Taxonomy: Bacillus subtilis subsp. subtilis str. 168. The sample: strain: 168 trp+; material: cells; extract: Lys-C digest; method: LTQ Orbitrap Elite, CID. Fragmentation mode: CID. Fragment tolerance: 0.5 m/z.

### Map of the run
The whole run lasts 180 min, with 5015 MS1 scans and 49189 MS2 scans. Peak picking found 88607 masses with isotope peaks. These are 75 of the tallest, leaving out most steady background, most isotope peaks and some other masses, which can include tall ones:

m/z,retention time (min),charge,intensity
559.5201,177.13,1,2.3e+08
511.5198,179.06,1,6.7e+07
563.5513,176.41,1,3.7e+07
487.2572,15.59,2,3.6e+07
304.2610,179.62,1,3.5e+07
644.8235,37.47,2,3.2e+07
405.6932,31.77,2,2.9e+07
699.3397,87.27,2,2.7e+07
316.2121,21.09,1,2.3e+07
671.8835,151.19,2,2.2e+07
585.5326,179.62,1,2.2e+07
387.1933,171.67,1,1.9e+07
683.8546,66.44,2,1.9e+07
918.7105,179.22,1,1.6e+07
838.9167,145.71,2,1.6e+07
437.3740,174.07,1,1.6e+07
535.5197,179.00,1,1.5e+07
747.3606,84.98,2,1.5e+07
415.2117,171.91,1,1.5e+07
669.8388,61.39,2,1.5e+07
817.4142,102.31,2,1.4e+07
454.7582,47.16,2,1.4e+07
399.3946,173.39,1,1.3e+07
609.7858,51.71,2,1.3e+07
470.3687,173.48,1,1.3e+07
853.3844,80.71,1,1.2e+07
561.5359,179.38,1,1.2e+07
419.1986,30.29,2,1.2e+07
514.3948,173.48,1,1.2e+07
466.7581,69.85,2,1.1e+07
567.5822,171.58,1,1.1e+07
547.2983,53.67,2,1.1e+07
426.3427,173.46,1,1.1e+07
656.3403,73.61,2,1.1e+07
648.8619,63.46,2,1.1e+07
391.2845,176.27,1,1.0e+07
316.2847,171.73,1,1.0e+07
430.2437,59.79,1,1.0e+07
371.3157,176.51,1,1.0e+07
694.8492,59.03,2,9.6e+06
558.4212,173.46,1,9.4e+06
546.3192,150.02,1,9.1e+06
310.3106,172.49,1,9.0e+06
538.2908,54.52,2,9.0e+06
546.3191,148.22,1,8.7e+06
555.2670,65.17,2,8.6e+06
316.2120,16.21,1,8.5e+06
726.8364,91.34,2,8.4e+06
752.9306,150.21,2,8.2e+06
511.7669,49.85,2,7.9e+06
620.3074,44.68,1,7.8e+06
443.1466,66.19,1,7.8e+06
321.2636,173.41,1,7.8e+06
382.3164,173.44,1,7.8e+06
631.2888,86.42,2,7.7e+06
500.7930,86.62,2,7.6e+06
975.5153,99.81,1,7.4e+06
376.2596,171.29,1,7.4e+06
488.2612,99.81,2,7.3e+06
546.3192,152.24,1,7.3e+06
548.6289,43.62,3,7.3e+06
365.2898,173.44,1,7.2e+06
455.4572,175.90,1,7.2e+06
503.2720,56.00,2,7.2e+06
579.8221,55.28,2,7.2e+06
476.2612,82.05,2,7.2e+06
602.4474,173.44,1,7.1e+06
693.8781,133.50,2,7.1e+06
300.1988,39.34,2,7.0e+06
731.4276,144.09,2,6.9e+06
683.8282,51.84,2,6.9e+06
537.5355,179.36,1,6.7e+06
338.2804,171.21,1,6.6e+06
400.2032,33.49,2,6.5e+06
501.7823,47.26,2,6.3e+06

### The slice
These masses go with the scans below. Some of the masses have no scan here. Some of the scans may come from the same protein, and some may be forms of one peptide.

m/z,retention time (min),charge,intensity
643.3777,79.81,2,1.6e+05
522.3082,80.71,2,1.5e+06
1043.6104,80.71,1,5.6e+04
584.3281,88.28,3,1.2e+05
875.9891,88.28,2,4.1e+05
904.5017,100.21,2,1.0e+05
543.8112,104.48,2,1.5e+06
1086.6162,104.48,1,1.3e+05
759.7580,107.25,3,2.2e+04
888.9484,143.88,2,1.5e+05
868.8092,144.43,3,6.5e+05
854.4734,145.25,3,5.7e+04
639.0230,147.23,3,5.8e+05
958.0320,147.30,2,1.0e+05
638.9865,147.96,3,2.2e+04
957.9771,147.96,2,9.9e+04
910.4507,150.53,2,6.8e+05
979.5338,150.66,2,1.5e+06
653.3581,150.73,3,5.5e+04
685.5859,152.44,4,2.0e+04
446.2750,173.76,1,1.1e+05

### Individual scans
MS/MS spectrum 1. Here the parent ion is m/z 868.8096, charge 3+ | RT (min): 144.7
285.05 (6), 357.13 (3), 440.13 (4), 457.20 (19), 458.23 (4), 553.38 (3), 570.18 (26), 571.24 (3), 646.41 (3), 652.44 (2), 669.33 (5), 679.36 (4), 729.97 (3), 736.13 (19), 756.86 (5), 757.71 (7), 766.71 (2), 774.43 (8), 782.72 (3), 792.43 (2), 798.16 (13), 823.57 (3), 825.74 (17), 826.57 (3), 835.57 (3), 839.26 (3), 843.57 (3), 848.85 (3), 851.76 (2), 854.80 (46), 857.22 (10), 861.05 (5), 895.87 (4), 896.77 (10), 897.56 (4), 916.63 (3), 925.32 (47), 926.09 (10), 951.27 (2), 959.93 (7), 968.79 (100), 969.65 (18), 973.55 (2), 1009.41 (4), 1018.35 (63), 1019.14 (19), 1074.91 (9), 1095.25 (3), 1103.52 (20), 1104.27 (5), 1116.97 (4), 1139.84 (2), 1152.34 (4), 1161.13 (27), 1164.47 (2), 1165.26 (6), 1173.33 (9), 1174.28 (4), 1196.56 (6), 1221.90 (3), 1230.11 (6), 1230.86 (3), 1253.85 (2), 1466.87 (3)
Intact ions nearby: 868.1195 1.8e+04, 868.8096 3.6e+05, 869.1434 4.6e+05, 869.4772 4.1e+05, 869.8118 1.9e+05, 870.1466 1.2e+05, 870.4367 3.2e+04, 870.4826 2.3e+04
Annotated peaks:
1253.85 → y11
756.86 → y14^2
825.74 → y15^2
861.05 → y16^2
896.77 → y17^2
925.32 → y18^2
968.79 → y19^2
1018.35 → y20^2
1074.91 → y21^2
1103.52 → y22^2
736.13 → y22^3
1161.13 → y23^2
798.16 → y24^3
285.05 → b3
457.20 → b5
570.18 → b6
669.33 → b7
1173.33 → b24^2
458.23 → b5 isotope
571.24 → b6 isotope
Assignment: [+43.0058]-GLADGLVSGAAHSTADTVRPALQIIK
Match confidence: very likely, 85%
Alternative assignments: anything else, long shot, 15%
Source protein: Phosphate acetyltransferase (pta, P39646)

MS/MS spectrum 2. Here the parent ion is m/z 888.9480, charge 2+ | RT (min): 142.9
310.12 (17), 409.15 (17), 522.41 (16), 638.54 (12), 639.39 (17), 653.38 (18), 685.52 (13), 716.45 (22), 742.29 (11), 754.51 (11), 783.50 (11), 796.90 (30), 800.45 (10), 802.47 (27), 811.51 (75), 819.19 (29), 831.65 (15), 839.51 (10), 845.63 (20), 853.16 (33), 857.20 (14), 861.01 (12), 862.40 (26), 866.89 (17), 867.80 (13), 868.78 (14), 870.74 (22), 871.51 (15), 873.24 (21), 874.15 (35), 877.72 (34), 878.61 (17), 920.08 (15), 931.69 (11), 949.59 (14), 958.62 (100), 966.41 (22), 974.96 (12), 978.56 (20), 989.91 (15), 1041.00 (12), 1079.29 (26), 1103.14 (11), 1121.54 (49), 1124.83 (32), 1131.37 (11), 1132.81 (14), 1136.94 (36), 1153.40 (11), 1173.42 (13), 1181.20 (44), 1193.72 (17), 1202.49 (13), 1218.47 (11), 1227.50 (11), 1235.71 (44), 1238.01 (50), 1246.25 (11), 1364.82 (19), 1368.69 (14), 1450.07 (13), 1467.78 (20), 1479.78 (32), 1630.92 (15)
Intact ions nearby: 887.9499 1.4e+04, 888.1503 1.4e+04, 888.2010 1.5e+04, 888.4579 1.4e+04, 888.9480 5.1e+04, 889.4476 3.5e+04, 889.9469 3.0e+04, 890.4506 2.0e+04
Annotated peaks:
310.12 → y2
409.15 → y3
522.41 → y4
653.38 → y5
754.51 → y6
811.51 → y7
958.62 → y8
1121.54 → y9
1235.71 → y10
1364.82 → y11
1479.78 → y12
796.90 → y13^2
966.41 → b8
1124.83 → b10
1368.69 → b12
1467.78 → b13
1630.92 → b14
638.54 → b6-18
639.39 → b6-17
802.47 → b7-17
949.59 → b8-17
Assignment: ALLDENYFGTMLVYK
Match confidence: near certain, 99%
Source protein: Phosphate acetyltransferase (pta, P39646)

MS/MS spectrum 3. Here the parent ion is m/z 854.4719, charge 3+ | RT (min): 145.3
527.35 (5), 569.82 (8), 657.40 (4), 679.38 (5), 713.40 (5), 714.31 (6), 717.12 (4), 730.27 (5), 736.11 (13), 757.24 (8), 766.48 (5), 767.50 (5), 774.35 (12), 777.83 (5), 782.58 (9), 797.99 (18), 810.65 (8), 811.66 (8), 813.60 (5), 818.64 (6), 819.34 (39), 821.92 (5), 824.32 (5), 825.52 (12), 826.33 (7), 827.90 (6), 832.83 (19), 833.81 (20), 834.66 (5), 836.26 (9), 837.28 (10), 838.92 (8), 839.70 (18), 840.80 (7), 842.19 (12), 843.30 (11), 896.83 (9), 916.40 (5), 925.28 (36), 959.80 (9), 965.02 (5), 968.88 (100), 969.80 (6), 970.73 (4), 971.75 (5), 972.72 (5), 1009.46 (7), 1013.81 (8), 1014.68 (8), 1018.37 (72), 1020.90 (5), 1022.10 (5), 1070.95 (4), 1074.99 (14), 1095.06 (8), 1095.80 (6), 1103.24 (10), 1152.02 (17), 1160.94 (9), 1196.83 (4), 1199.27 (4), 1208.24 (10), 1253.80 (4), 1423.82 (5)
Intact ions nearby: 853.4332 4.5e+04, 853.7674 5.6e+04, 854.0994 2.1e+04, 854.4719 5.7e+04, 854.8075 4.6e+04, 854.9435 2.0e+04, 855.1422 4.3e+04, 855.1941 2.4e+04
Relative to scan 1, this peptide measures about 43.01 Da lighter. Shared peaks include that scan's y18^2, y19^2, y20^2, y21^2, y22^2, y22^3, y23^2 and y24^3. Shifted by that mass: scan 1's b6 to 527.35.
Annotated peaks:
782.58 → y7
1253.80 → y11
825.52 → y15^2
896.83 → y17^2
925.28 → y18^2
968.88 → y19^2
1018.37 → y20^2
1074.99 → y21^2
1103.24 → y22^2
736.11 → y22^3
1160.94 → y23^2
774.35 → y23^3
797.99 → y24^3
527.35 → b6
1423.82 → b16
1095.06 → b23^2
1208.24 → b25^2
Assignment: GLADGLVSGAAHSTADTVRPALQIIK
Match confidence: near certain, 99%
Source protein: Phosphate acetyltransferase (pta, P39646)

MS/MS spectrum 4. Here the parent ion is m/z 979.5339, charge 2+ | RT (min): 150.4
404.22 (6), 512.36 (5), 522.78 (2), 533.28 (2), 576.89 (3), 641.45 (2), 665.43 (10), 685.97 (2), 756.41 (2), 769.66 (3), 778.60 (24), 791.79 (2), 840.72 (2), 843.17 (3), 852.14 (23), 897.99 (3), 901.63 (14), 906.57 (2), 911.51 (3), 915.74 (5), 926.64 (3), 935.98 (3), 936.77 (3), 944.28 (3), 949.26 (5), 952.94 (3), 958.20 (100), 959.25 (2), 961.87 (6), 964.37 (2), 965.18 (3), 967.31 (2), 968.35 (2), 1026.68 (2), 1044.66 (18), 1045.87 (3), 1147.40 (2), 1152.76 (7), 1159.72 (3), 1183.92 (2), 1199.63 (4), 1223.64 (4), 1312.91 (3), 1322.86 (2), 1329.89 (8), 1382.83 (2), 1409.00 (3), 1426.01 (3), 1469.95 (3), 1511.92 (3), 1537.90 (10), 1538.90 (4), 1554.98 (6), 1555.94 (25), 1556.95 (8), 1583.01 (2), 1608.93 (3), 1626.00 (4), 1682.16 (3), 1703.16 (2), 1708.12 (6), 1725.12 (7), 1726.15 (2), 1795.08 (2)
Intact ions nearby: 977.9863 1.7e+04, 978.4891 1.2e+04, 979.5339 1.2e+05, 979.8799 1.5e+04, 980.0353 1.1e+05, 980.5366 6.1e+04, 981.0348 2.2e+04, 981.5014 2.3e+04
Annotated peaks:
915.74 → y8
1044.66 → y9
1159.72 → y10
1329.89 → y12
665.43 → y12^2
1555.94 → y14
778.60 → y14^2
1703.16 → y15
852.14 → y15^2
901.63 → y16^2
1199.63 → b10
1426.01 → b12
1554.98 → b13
1626.00 → b14
1725.12 → b15
1409.00 → b12-17
1537.90 → b13-17
1608.93 → b14-17
1708.12 → b15-17
1795.08 → b16-17
1556.95 → y14 isotope
1726.15 → b15 isotope
Assignment: [+43.0058]-IVFPEGLDERILEAVSK
Match confidence: very likely, 90%
Source protein: Phosphate acetyltransferase (pta, P39646)

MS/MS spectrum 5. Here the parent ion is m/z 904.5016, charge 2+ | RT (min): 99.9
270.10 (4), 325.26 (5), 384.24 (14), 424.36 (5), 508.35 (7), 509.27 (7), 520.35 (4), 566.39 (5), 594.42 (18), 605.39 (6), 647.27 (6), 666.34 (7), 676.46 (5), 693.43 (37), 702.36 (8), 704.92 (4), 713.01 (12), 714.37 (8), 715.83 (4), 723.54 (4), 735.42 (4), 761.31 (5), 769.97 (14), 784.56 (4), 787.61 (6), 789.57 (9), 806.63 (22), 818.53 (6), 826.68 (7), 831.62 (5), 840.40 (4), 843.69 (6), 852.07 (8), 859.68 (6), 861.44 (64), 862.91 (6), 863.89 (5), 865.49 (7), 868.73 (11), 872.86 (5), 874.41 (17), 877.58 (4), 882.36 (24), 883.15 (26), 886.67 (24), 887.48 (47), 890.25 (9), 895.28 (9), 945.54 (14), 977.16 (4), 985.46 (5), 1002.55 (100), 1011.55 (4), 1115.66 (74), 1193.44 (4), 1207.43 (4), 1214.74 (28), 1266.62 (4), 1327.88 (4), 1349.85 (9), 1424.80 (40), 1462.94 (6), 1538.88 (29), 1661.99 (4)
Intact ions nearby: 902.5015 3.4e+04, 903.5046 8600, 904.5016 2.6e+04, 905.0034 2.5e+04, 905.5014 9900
Annotated peaks:
702.36 → y6
831.62 → y7
945.54 → y8
1002.55 → y9
1115.66 → y10
1214.74 → y11
1327.88 → y12
1424.80 → y13
713.01 → y13^2
1538.88 → y14
769.97 → y14^2
826.68 → y15^2
270.10 → b2
384.24 → b3
594.42 → b5
693.43 → b6
806.63 → b7
1349.85 → b12
1462.94 → b13
1661.99 → b15
985.46 → y9-17
676.46 → b6-17
789.57 → b7-17
566.39 → a5
895.28 → precursor-18^2
Assignment: [+57.0215]-VLNPIVIGNENEIQAK
Match confidence: very likely, 90%
Source protein: Phosphate acetyltransferase (pta, P39646)

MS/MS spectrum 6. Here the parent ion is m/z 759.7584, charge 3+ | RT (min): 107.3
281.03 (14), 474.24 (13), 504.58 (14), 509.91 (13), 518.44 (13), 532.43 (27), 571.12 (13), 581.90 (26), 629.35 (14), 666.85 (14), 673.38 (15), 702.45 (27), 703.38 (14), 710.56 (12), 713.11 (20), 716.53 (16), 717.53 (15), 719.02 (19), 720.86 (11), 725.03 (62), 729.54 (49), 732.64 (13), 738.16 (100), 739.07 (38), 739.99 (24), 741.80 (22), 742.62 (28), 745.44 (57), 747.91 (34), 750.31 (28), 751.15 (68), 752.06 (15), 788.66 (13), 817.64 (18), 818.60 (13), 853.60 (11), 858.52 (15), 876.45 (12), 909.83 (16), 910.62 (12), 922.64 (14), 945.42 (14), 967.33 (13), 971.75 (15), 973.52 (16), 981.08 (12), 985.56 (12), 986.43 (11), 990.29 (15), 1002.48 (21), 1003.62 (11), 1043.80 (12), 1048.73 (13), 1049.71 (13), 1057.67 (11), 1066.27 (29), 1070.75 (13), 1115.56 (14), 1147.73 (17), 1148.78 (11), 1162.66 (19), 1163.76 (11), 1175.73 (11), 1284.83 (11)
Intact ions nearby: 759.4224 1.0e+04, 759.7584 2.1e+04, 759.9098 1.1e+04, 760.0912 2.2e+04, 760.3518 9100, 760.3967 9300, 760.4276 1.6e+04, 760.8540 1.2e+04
Compared with scan 5, this peptide measures about 469.26 Da heavier. Recurring here: scan 5's y6, y8, y9, y10 and y13^2. Shifted by that mass: that scan's b3 to 853.60 (b8 here), b6 to 1162.66 (b11 here).
Annotated peaks:
702.45 → y6
945.42 → y8
1002.48 → y9
1115.56 → y10
713.11 → y13^2
876.45 → y16^2
853.60 → b8
532.43 → b10^2
1162.66 → b11
581.90 → b11^2
666.85 → b13^2
788.66 → b15^2
909.83 → b17^2
1066.27 → b20^2
703.38 → y6 isotope
1003.62 → y9 isotope
1163.76 → b11 isotope
Assignment: [+43.0058]-LAGNKVLNPIVIGNENEIQAK
Match confidence: likely, 80%
Alternative assignments: anything else, long shot, 20%
Source protein: Phosphate acetyltransferase (pta, P39646), if the peptide is right

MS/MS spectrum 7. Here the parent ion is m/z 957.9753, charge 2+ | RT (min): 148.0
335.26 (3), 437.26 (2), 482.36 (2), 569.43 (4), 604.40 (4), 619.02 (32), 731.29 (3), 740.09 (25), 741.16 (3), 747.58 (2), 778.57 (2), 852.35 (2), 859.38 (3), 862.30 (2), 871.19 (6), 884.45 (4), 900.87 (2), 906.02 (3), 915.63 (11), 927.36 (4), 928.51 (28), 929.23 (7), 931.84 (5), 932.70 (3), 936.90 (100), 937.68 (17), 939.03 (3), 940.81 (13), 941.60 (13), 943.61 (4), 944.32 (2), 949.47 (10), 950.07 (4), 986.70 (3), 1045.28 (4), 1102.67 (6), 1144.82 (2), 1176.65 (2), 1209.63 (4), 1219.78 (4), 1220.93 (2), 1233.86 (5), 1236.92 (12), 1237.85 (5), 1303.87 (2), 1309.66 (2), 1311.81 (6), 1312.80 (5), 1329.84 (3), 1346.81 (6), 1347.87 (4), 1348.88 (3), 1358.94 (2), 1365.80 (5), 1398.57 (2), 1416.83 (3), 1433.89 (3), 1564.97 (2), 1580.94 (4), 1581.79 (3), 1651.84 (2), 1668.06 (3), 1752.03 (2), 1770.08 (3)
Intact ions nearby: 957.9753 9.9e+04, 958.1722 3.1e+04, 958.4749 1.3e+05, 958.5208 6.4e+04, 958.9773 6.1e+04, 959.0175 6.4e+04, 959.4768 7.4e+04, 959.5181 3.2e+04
Annotated peaks:
335.26 → y3
482.36 → y4
569.43 → y5
1236.92 → y11
619.02 → y11^2
1365.80 → y12
740.09 → y13^2
871.19 → y15^2
437.26 → b3
1102.67 → b9
1346.81 → b11
1433.89 → b12
1580.94 → b13
1668.06 → b14
1219.78 → y11-17
915.63 → b7-17
1329.84 → b11-17
1416.83 → b12-17
1752.03 → b15-17
1220.93 → y11-17 isotope
1237.85 → y11 isotope
1581.79 → b13 isotope
Assignment: [+43.0058]-MFDIEPRVAMLSFSTK
Match confidence: very likely, 90%
Source protein: Phosphate acetyltransferase (pta, P39646)

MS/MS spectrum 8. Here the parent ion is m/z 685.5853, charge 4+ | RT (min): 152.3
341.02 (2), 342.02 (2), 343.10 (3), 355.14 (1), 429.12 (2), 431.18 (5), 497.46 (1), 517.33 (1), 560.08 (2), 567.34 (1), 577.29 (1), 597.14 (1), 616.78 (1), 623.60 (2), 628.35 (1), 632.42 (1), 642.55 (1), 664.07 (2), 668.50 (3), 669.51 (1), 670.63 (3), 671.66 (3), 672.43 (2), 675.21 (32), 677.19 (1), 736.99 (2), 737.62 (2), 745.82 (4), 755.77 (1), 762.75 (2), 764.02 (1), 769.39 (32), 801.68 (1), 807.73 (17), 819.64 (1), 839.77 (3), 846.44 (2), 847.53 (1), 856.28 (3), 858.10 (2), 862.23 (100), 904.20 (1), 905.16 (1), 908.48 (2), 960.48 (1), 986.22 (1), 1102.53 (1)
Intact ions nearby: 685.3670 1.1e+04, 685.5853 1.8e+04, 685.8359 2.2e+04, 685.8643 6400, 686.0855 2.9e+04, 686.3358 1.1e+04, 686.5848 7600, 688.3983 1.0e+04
Annotated peaks:
745.82 → y12^2
839.77 → y14^2
769.39 → y19^3
807.73 → y20^3
862.23 → y21^3
Assignment: [+43.0058]-IYDPHTYEGMEDLVQAFVERRK
Match confidence: likely, 75%
Alternative assignments: anything else, long shot, 25%
Source protein: Phosphate acetyltransferase (pta, P39646), if the peptide is right

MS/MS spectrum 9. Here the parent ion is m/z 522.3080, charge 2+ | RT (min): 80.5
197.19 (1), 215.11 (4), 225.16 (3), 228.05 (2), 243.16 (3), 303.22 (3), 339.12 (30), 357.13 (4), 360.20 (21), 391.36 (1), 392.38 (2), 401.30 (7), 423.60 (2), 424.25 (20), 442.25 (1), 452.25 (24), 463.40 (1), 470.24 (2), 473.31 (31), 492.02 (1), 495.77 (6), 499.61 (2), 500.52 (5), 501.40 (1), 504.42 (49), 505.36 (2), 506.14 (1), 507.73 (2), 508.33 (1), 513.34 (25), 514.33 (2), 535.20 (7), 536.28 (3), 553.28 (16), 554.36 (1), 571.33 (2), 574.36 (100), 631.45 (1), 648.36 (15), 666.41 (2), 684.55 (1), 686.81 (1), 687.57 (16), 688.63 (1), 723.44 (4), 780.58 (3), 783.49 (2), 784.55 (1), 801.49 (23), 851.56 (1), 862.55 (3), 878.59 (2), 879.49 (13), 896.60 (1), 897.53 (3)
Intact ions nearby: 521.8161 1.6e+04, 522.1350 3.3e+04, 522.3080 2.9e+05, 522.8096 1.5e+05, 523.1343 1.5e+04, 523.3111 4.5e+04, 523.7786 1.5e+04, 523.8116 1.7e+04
Annotated peaks:
303.22 → y3
360.20 → y4
473.31 → y5
574.36 → y6
687.57 → y7
801.49 → y8
401.30 → y8^2
243.16 → b2
357.13 → b3
470.24 → b4
571.33 → b5
225.16 → b2-18
339.12 → b3-18
452.25 → b4-18
553.28 → b5-18
666.41 → b6-18
723.44 → b7-18
879.49 → b9-18
215.11 → a2
513.34 → precursor-18^2
688.63 → y7 isotope
Assignment: ELNLTLGGVK
Match confidence: near certain, 99%
Source protein: Phosphate acetyltransferase (pta, P39646)

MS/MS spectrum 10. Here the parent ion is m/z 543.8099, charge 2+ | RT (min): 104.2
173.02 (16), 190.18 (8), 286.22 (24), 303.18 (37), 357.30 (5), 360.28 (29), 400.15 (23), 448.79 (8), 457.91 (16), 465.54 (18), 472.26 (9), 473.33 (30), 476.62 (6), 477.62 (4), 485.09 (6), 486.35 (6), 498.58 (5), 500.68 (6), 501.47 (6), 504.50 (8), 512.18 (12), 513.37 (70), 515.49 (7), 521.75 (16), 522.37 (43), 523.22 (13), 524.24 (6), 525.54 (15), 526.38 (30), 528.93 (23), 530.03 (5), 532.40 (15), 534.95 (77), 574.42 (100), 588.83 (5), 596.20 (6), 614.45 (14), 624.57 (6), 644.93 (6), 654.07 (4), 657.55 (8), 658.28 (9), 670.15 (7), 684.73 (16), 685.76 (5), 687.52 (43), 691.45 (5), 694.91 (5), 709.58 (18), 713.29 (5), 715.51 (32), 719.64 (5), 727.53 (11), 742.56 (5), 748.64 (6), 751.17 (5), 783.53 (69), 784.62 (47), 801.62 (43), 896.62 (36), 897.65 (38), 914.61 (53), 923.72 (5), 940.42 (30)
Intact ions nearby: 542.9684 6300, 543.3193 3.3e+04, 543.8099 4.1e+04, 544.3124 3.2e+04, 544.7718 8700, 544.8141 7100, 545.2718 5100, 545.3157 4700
Against scan 9, this peptide measures about 43.00 Da heavier. Recurring here: scan 9's y3, y4, y5, y6, y7 and y8. Moved by the same mass: that scan's b2 to 286.22, b3 to 400.15, b4 to 513.37, b5 to 614.45.
Annotated peaks:
303.18 → y3
360.28 → y4
473.33 → y5
574.42 → y6
687.52 → y7
801.62 → y8
914.61 → y9
457.91 → y9^2
173.02 → b1
286.22 → b2
400.15 → b3
513.37 → b4
614.45 → b5
727.53 → b6
940.42 → b9
534.95 → precursor-18^2
Assignment: [+43.0058]-ELNLTLGGVK
Match confidence: very likely, 90%
Source protein: Phosphate acetyltransferase (pta, P39646)

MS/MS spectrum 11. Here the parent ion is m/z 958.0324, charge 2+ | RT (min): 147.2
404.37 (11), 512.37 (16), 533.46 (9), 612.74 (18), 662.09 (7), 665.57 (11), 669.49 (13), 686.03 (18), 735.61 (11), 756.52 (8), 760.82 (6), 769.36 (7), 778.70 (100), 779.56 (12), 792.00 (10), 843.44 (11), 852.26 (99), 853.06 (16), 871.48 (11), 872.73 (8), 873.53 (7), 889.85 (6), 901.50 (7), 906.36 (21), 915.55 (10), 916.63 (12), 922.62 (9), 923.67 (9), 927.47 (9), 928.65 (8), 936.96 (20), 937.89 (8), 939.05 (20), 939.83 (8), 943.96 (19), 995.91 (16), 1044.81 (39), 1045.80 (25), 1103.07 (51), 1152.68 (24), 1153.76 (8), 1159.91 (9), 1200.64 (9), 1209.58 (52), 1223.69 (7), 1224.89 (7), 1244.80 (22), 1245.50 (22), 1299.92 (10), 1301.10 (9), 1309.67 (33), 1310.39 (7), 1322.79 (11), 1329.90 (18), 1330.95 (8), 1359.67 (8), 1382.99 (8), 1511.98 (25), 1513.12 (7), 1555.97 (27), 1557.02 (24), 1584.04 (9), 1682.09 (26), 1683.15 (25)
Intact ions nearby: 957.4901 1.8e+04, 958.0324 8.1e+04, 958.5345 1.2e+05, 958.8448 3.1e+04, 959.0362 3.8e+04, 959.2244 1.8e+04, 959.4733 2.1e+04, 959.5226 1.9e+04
Against scan 4, this peptide measures about 43.00 Da lighter. Shared peaks include that scan's y9, y10, y12, y12^2, y14, y14^2, y15^2 and y16^2. Moved by the same mass: scan 4's b12 to 1382.99, b13 to 1511.98, b15 to 1682.09.
Annotated peaks:
404.37 → y4
533.46 → y5
1044.81 → y9
1159.91 → y10
1329.90 → y12
665.57 → y12^2
1555.97 → y14
778.70 → y14^2
852.26 → y15^2
901.50 → y16^2
756.52 → b7
871.48 → b8
1382.99 → b12
1511.98 → b13
1682.09 → b15
1045.80 → y9 isotope
1330.95 → y12 isotope
1513.12 → b13 isotope
1557.02 → y14 isotope
1683.15 → b15 isotope
Assignment: IVFPEGLDERILEAVSK
Match confidence: near certain, 99%
Source protein: Phosphate acetyltransferase (pta, P39646)

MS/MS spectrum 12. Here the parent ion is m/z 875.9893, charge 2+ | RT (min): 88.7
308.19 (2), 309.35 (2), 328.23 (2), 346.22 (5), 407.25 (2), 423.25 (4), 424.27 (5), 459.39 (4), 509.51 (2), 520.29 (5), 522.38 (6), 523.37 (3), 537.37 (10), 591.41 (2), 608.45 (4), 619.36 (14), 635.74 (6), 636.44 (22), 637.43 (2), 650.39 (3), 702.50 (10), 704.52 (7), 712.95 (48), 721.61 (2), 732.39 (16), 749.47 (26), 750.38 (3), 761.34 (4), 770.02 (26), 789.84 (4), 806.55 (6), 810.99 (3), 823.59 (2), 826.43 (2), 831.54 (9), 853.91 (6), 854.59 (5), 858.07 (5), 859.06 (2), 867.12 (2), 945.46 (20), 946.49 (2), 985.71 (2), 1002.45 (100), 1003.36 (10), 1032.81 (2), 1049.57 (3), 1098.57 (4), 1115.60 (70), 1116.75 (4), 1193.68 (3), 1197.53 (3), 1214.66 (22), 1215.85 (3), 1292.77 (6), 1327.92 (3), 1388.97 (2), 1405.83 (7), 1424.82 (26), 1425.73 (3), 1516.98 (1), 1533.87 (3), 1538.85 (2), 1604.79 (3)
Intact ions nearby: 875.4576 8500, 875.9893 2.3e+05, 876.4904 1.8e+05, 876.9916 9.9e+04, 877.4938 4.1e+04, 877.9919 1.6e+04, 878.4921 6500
Compared with scan 5, the neutral mass is about 57.02 Da lighter. Shared peaks include that scan's y8, y9, y10, y11, y13, y13^2, y14 and y14^2. Moved by the same mass: scan 5's b5 to 537.37, b6 to 636.44, b7 to 749.47, b12 to 1292.77, b13 to 1405.83.
Annotated peaks:
346.22 → y3
459.39 → y4
702.50 → y6
831.54 → y7
945.46 → y8
1002.45 → y9
1115.60 → y10
1214.66 → y11
1424.82 → y13
712.95 → y13^2
1538.85 → y14
770.02 → y14^2
424.27 → b4
537.37 → b5
636.44 → b6
749.47 → b7
806.55 → b8
1049.57 → b10
1292.77 → b12
1405.83 → b13
1533.87 → b14
1604.79 → b15
328.23 → y3-18
1098.57 → y10-17
407.25 → b4-17
520.29 → b5-17
619.36 → b6-17
732.39 → b7-17
608.45 → a6
721.61 → a7
637.43 → b6 isotope
750.38 → b7 isotope
946.49 → y8 isotope
1003.36 → y9 isotope
1116.75 → y10 isotope
1215.85 → y11 isotope
1425.73 → y13 isotope
Assignment: VLNPIVIGNENEIQAK
Match confidence: near certain, 99%
Source protein: Phosphate acetyltransferase (pta, P39646)

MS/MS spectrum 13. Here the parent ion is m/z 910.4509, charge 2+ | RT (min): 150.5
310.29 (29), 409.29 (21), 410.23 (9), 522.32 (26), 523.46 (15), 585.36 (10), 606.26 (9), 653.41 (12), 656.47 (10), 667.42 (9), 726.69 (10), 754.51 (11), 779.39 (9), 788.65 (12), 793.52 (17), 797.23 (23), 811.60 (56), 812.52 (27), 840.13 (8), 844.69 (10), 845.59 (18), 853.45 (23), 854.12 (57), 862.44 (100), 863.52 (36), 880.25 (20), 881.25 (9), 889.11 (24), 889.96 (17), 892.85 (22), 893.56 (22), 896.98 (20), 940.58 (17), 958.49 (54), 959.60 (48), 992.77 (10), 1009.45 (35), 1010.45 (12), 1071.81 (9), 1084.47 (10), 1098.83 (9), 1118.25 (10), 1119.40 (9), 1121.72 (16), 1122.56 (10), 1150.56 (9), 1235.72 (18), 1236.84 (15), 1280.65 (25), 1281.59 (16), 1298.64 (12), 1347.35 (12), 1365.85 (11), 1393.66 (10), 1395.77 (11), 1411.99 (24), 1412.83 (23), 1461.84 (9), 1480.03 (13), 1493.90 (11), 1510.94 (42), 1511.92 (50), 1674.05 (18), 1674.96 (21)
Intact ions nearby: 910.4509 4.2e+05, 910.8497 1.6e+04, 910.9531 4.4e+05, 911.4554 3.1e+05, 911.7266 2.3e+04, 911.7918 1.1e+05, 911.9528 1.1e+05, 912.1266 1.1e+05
Relative to scan 2, this peptide measures about 43.01 Da heavier. The peaks in common include that scan's y4, y5, y6, y7, y8, y9, y10 and y13^2. Moved by the same mass: scan 2's b8 to 1009.45, b13 to 1510.94, b14 to 1674.05.
Annotated peaks:
310.29 → y2
409.29 → y3
522.32 → y4
653.41 → y5
754.51 → y6
811.60 → y7
958.49 → y8
1121.72 → y9
1235.72 → y10
797.23 → y13^2
853.45 → y14^2
585.36 → b5
862.44 → b7
1009.45 → b8
1298.64 → b11
1510.94 → b13
1674.05 → b14
793.52 → y7-18
940.58 → y8-18
1461.84 → y12-18
1150.56 → b10-17
1280.65 → b11-18
1393.66 → b12-18
1493.90 → b13-17
812.52 → y7 isotope
863.52 → b7 isotope
1010.45 → b8 isotope
1122.56 → y9 isotope
1236.84 → y10 isotope
1674.96 → b14 isotope
Assignment: [+43.0058]-ALLDENYFGTMLVYK
Match confidence: very likely, 85%
Alternative assignments: anything else, long shot, 15%
Source protein: Phosphate acetyltransferase (pta, P39646)

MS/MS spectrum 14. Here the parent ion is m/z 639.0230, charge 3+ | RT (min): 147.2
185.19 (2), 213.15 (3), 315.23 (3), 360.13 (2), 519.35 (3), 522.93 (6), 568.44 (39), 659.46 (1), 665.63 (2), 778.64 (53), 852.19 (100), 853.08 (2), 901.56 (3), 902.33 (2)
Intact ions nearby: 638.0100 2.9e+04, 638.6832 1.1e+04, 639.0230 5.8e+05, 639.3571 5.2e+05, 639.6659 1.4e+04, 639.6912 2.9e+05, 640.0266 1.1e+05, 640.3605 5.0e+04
Same neutral mass as scan 11, in a different charge state and at about the same time. Recurring here: scan 11's y14^2, y15^2 and y16^2.
Annotated peaks:
522.93 → y9^2
778.64 → y14^2
519.35 → y14^3
852.19 → y15^2
901.56 → y16^2
213.15 → b2
315.23 → y3-18
185.19 → a2
568.44 → y15^3 or b5-18
Assignment: IVFPEGLDERILEAVSK
Match confidence: very likely, 90%
Source protein: Phosphate acetyltransferase (pta, P39646)

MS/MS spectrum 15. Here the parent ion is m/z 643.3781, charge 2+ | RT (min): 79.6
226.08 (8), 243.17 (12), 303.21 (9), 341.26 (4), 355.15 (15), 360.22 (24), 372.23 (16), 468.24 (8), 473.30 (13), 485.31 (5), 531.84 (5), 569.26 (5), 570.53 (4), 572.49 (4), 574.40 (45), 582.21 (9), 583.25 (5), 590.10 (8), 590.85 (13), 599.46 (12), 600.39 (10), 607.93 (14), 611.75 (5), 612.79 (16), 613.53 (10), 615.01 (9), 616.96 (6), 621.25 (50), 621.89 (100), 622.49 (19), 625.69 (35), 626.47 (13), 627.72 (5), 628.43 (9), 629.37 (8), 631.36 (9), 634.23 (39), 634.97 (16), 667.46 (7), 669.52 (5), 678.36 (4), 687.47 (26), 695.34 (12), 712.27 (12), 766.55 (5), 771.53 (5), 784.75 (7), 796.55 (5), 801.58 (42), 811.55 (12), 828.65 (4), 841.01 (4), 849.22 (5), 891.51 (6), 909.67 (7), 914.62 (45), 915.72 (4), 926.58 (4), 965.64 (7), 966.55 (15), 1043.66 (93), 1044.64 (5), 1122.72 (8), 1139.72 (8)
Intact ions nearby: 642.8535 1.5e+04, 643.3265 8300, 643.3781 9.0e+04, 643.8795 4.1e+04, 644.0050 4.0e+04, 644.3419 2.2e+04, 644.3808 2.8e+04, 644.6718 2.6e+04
Relative to scan 10, this peptide measures about 199.14 Da heavier. The peaks in common include that scan's y3, y4, y5, y6, y7, y8 and y9. Moved by the same mass: that scan's b1 to 372.23 (b3 here), b2 to 485.31 (b4 here), b3 to 599.46 (b5 here), b6 to 926.58 (b8 here), b9 to 1139.72 (b11 here).
Annotated peaks:
303.21 → y3
360.22 → y4
473.30 → y5
574.40 → y6
687.47 → y7
801.58 → y8
914.62 → y9
1043.66 → y10
607.93 → y11^2
243.17 → b2
372.23 → b3
485.31 → b4
599.46 → b5
926.58 → b8
1139.72 → b11
669.52 → y7-18
226.08 → b2-17
355.15 → b3-17
468.24 → b4-17
582.21 → b5-17
695.34 → b6-17
796.55 → b7-17
909.67 → b8-17
965.64 → b9-18
966.55 → b9-17
1122.72 → b11-17
634.23 → precursor-18^2
915.72 → y9 isotope
1044.64 → y10 isotope
Assignment: AK[+43.0058]ELNLTLGGVK
Match confidence: very likely, 85%
Alternative assignments: anything else, long shot, 15%
Source protein: Phosphate acetyltransferase (pta, P39646)

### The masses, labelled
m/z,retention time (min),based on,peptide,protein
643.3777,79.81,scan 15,AK[+43.0058]ELNLTLGGVK,pta
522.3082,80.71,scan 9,ELNLTLGGVK,pta
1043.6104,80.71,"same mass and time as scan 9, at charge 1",ELNLTLGGVK,pta
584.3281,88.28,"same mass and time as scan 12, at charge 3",VLNPIVIGNENEIQAK,pta
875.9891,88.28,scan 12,VLNPIVIGNENEIQAK,pta
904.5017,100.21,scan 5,[+57.0215]-VLNPIVIGNENEIQAK,pta
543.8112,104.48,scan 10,[+43.0058]-ELNLTLGGVK,pta
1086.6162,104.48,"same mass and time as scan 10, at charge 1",[+43.0058]-ELNLTLGGVK,pta
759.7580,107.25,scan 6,[+43.0058]-LAGNKVLNPIVIGNENEIQAK (uncertain),"pta, if the peptide is right"
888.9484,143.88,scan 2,ALLDENYFGTMLVYK,pta
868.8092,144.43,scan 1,[+43.0058]-GLADGLVSGAAHSTADTVRPALQIIK,pta
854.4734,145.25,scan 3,GLADGLVSGAAHSTADTVRPALQIIK,pta
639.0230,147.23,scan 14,IVFPEGLDERILEAVSK,pta
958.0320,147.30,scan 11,IVFPEGLDERILEAVSK,pta
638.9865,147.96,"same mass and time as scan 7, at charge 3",[+43.0058]-MFDIEPRVAMLSFSTK,pta
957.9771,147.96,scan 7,[+43.0058]-MFDIEPRVAMLSFSTK,pta
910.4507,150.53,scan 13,[+43.0058]-ALLDENYFGTMLVYK,pta
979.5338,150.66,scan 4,[+43.0058]-IVFPEGLDERILEAVSK,pta
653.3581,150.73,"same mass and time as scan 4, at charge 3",[+43.0058]-IVFPEGLDERILEAVSK,pta
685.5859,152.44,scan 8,[+43.0058]-IYDPHTYEGMEDLVQAFVERRK (uncertain),"pta, if the peptide is right"
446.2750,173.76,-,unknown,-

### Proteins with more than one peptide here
- Scans 1, 2, 3, 4, 5, 7, 9, 10, 11, 12, 13, 14 and 15: 7 peptides of Phosphate acetyltransferase (pta, P39646). These scans cover residues 19-35, 41-68, 101-141 and 191-206 of its 323 residues. Scans 6 and 8 may belong here too.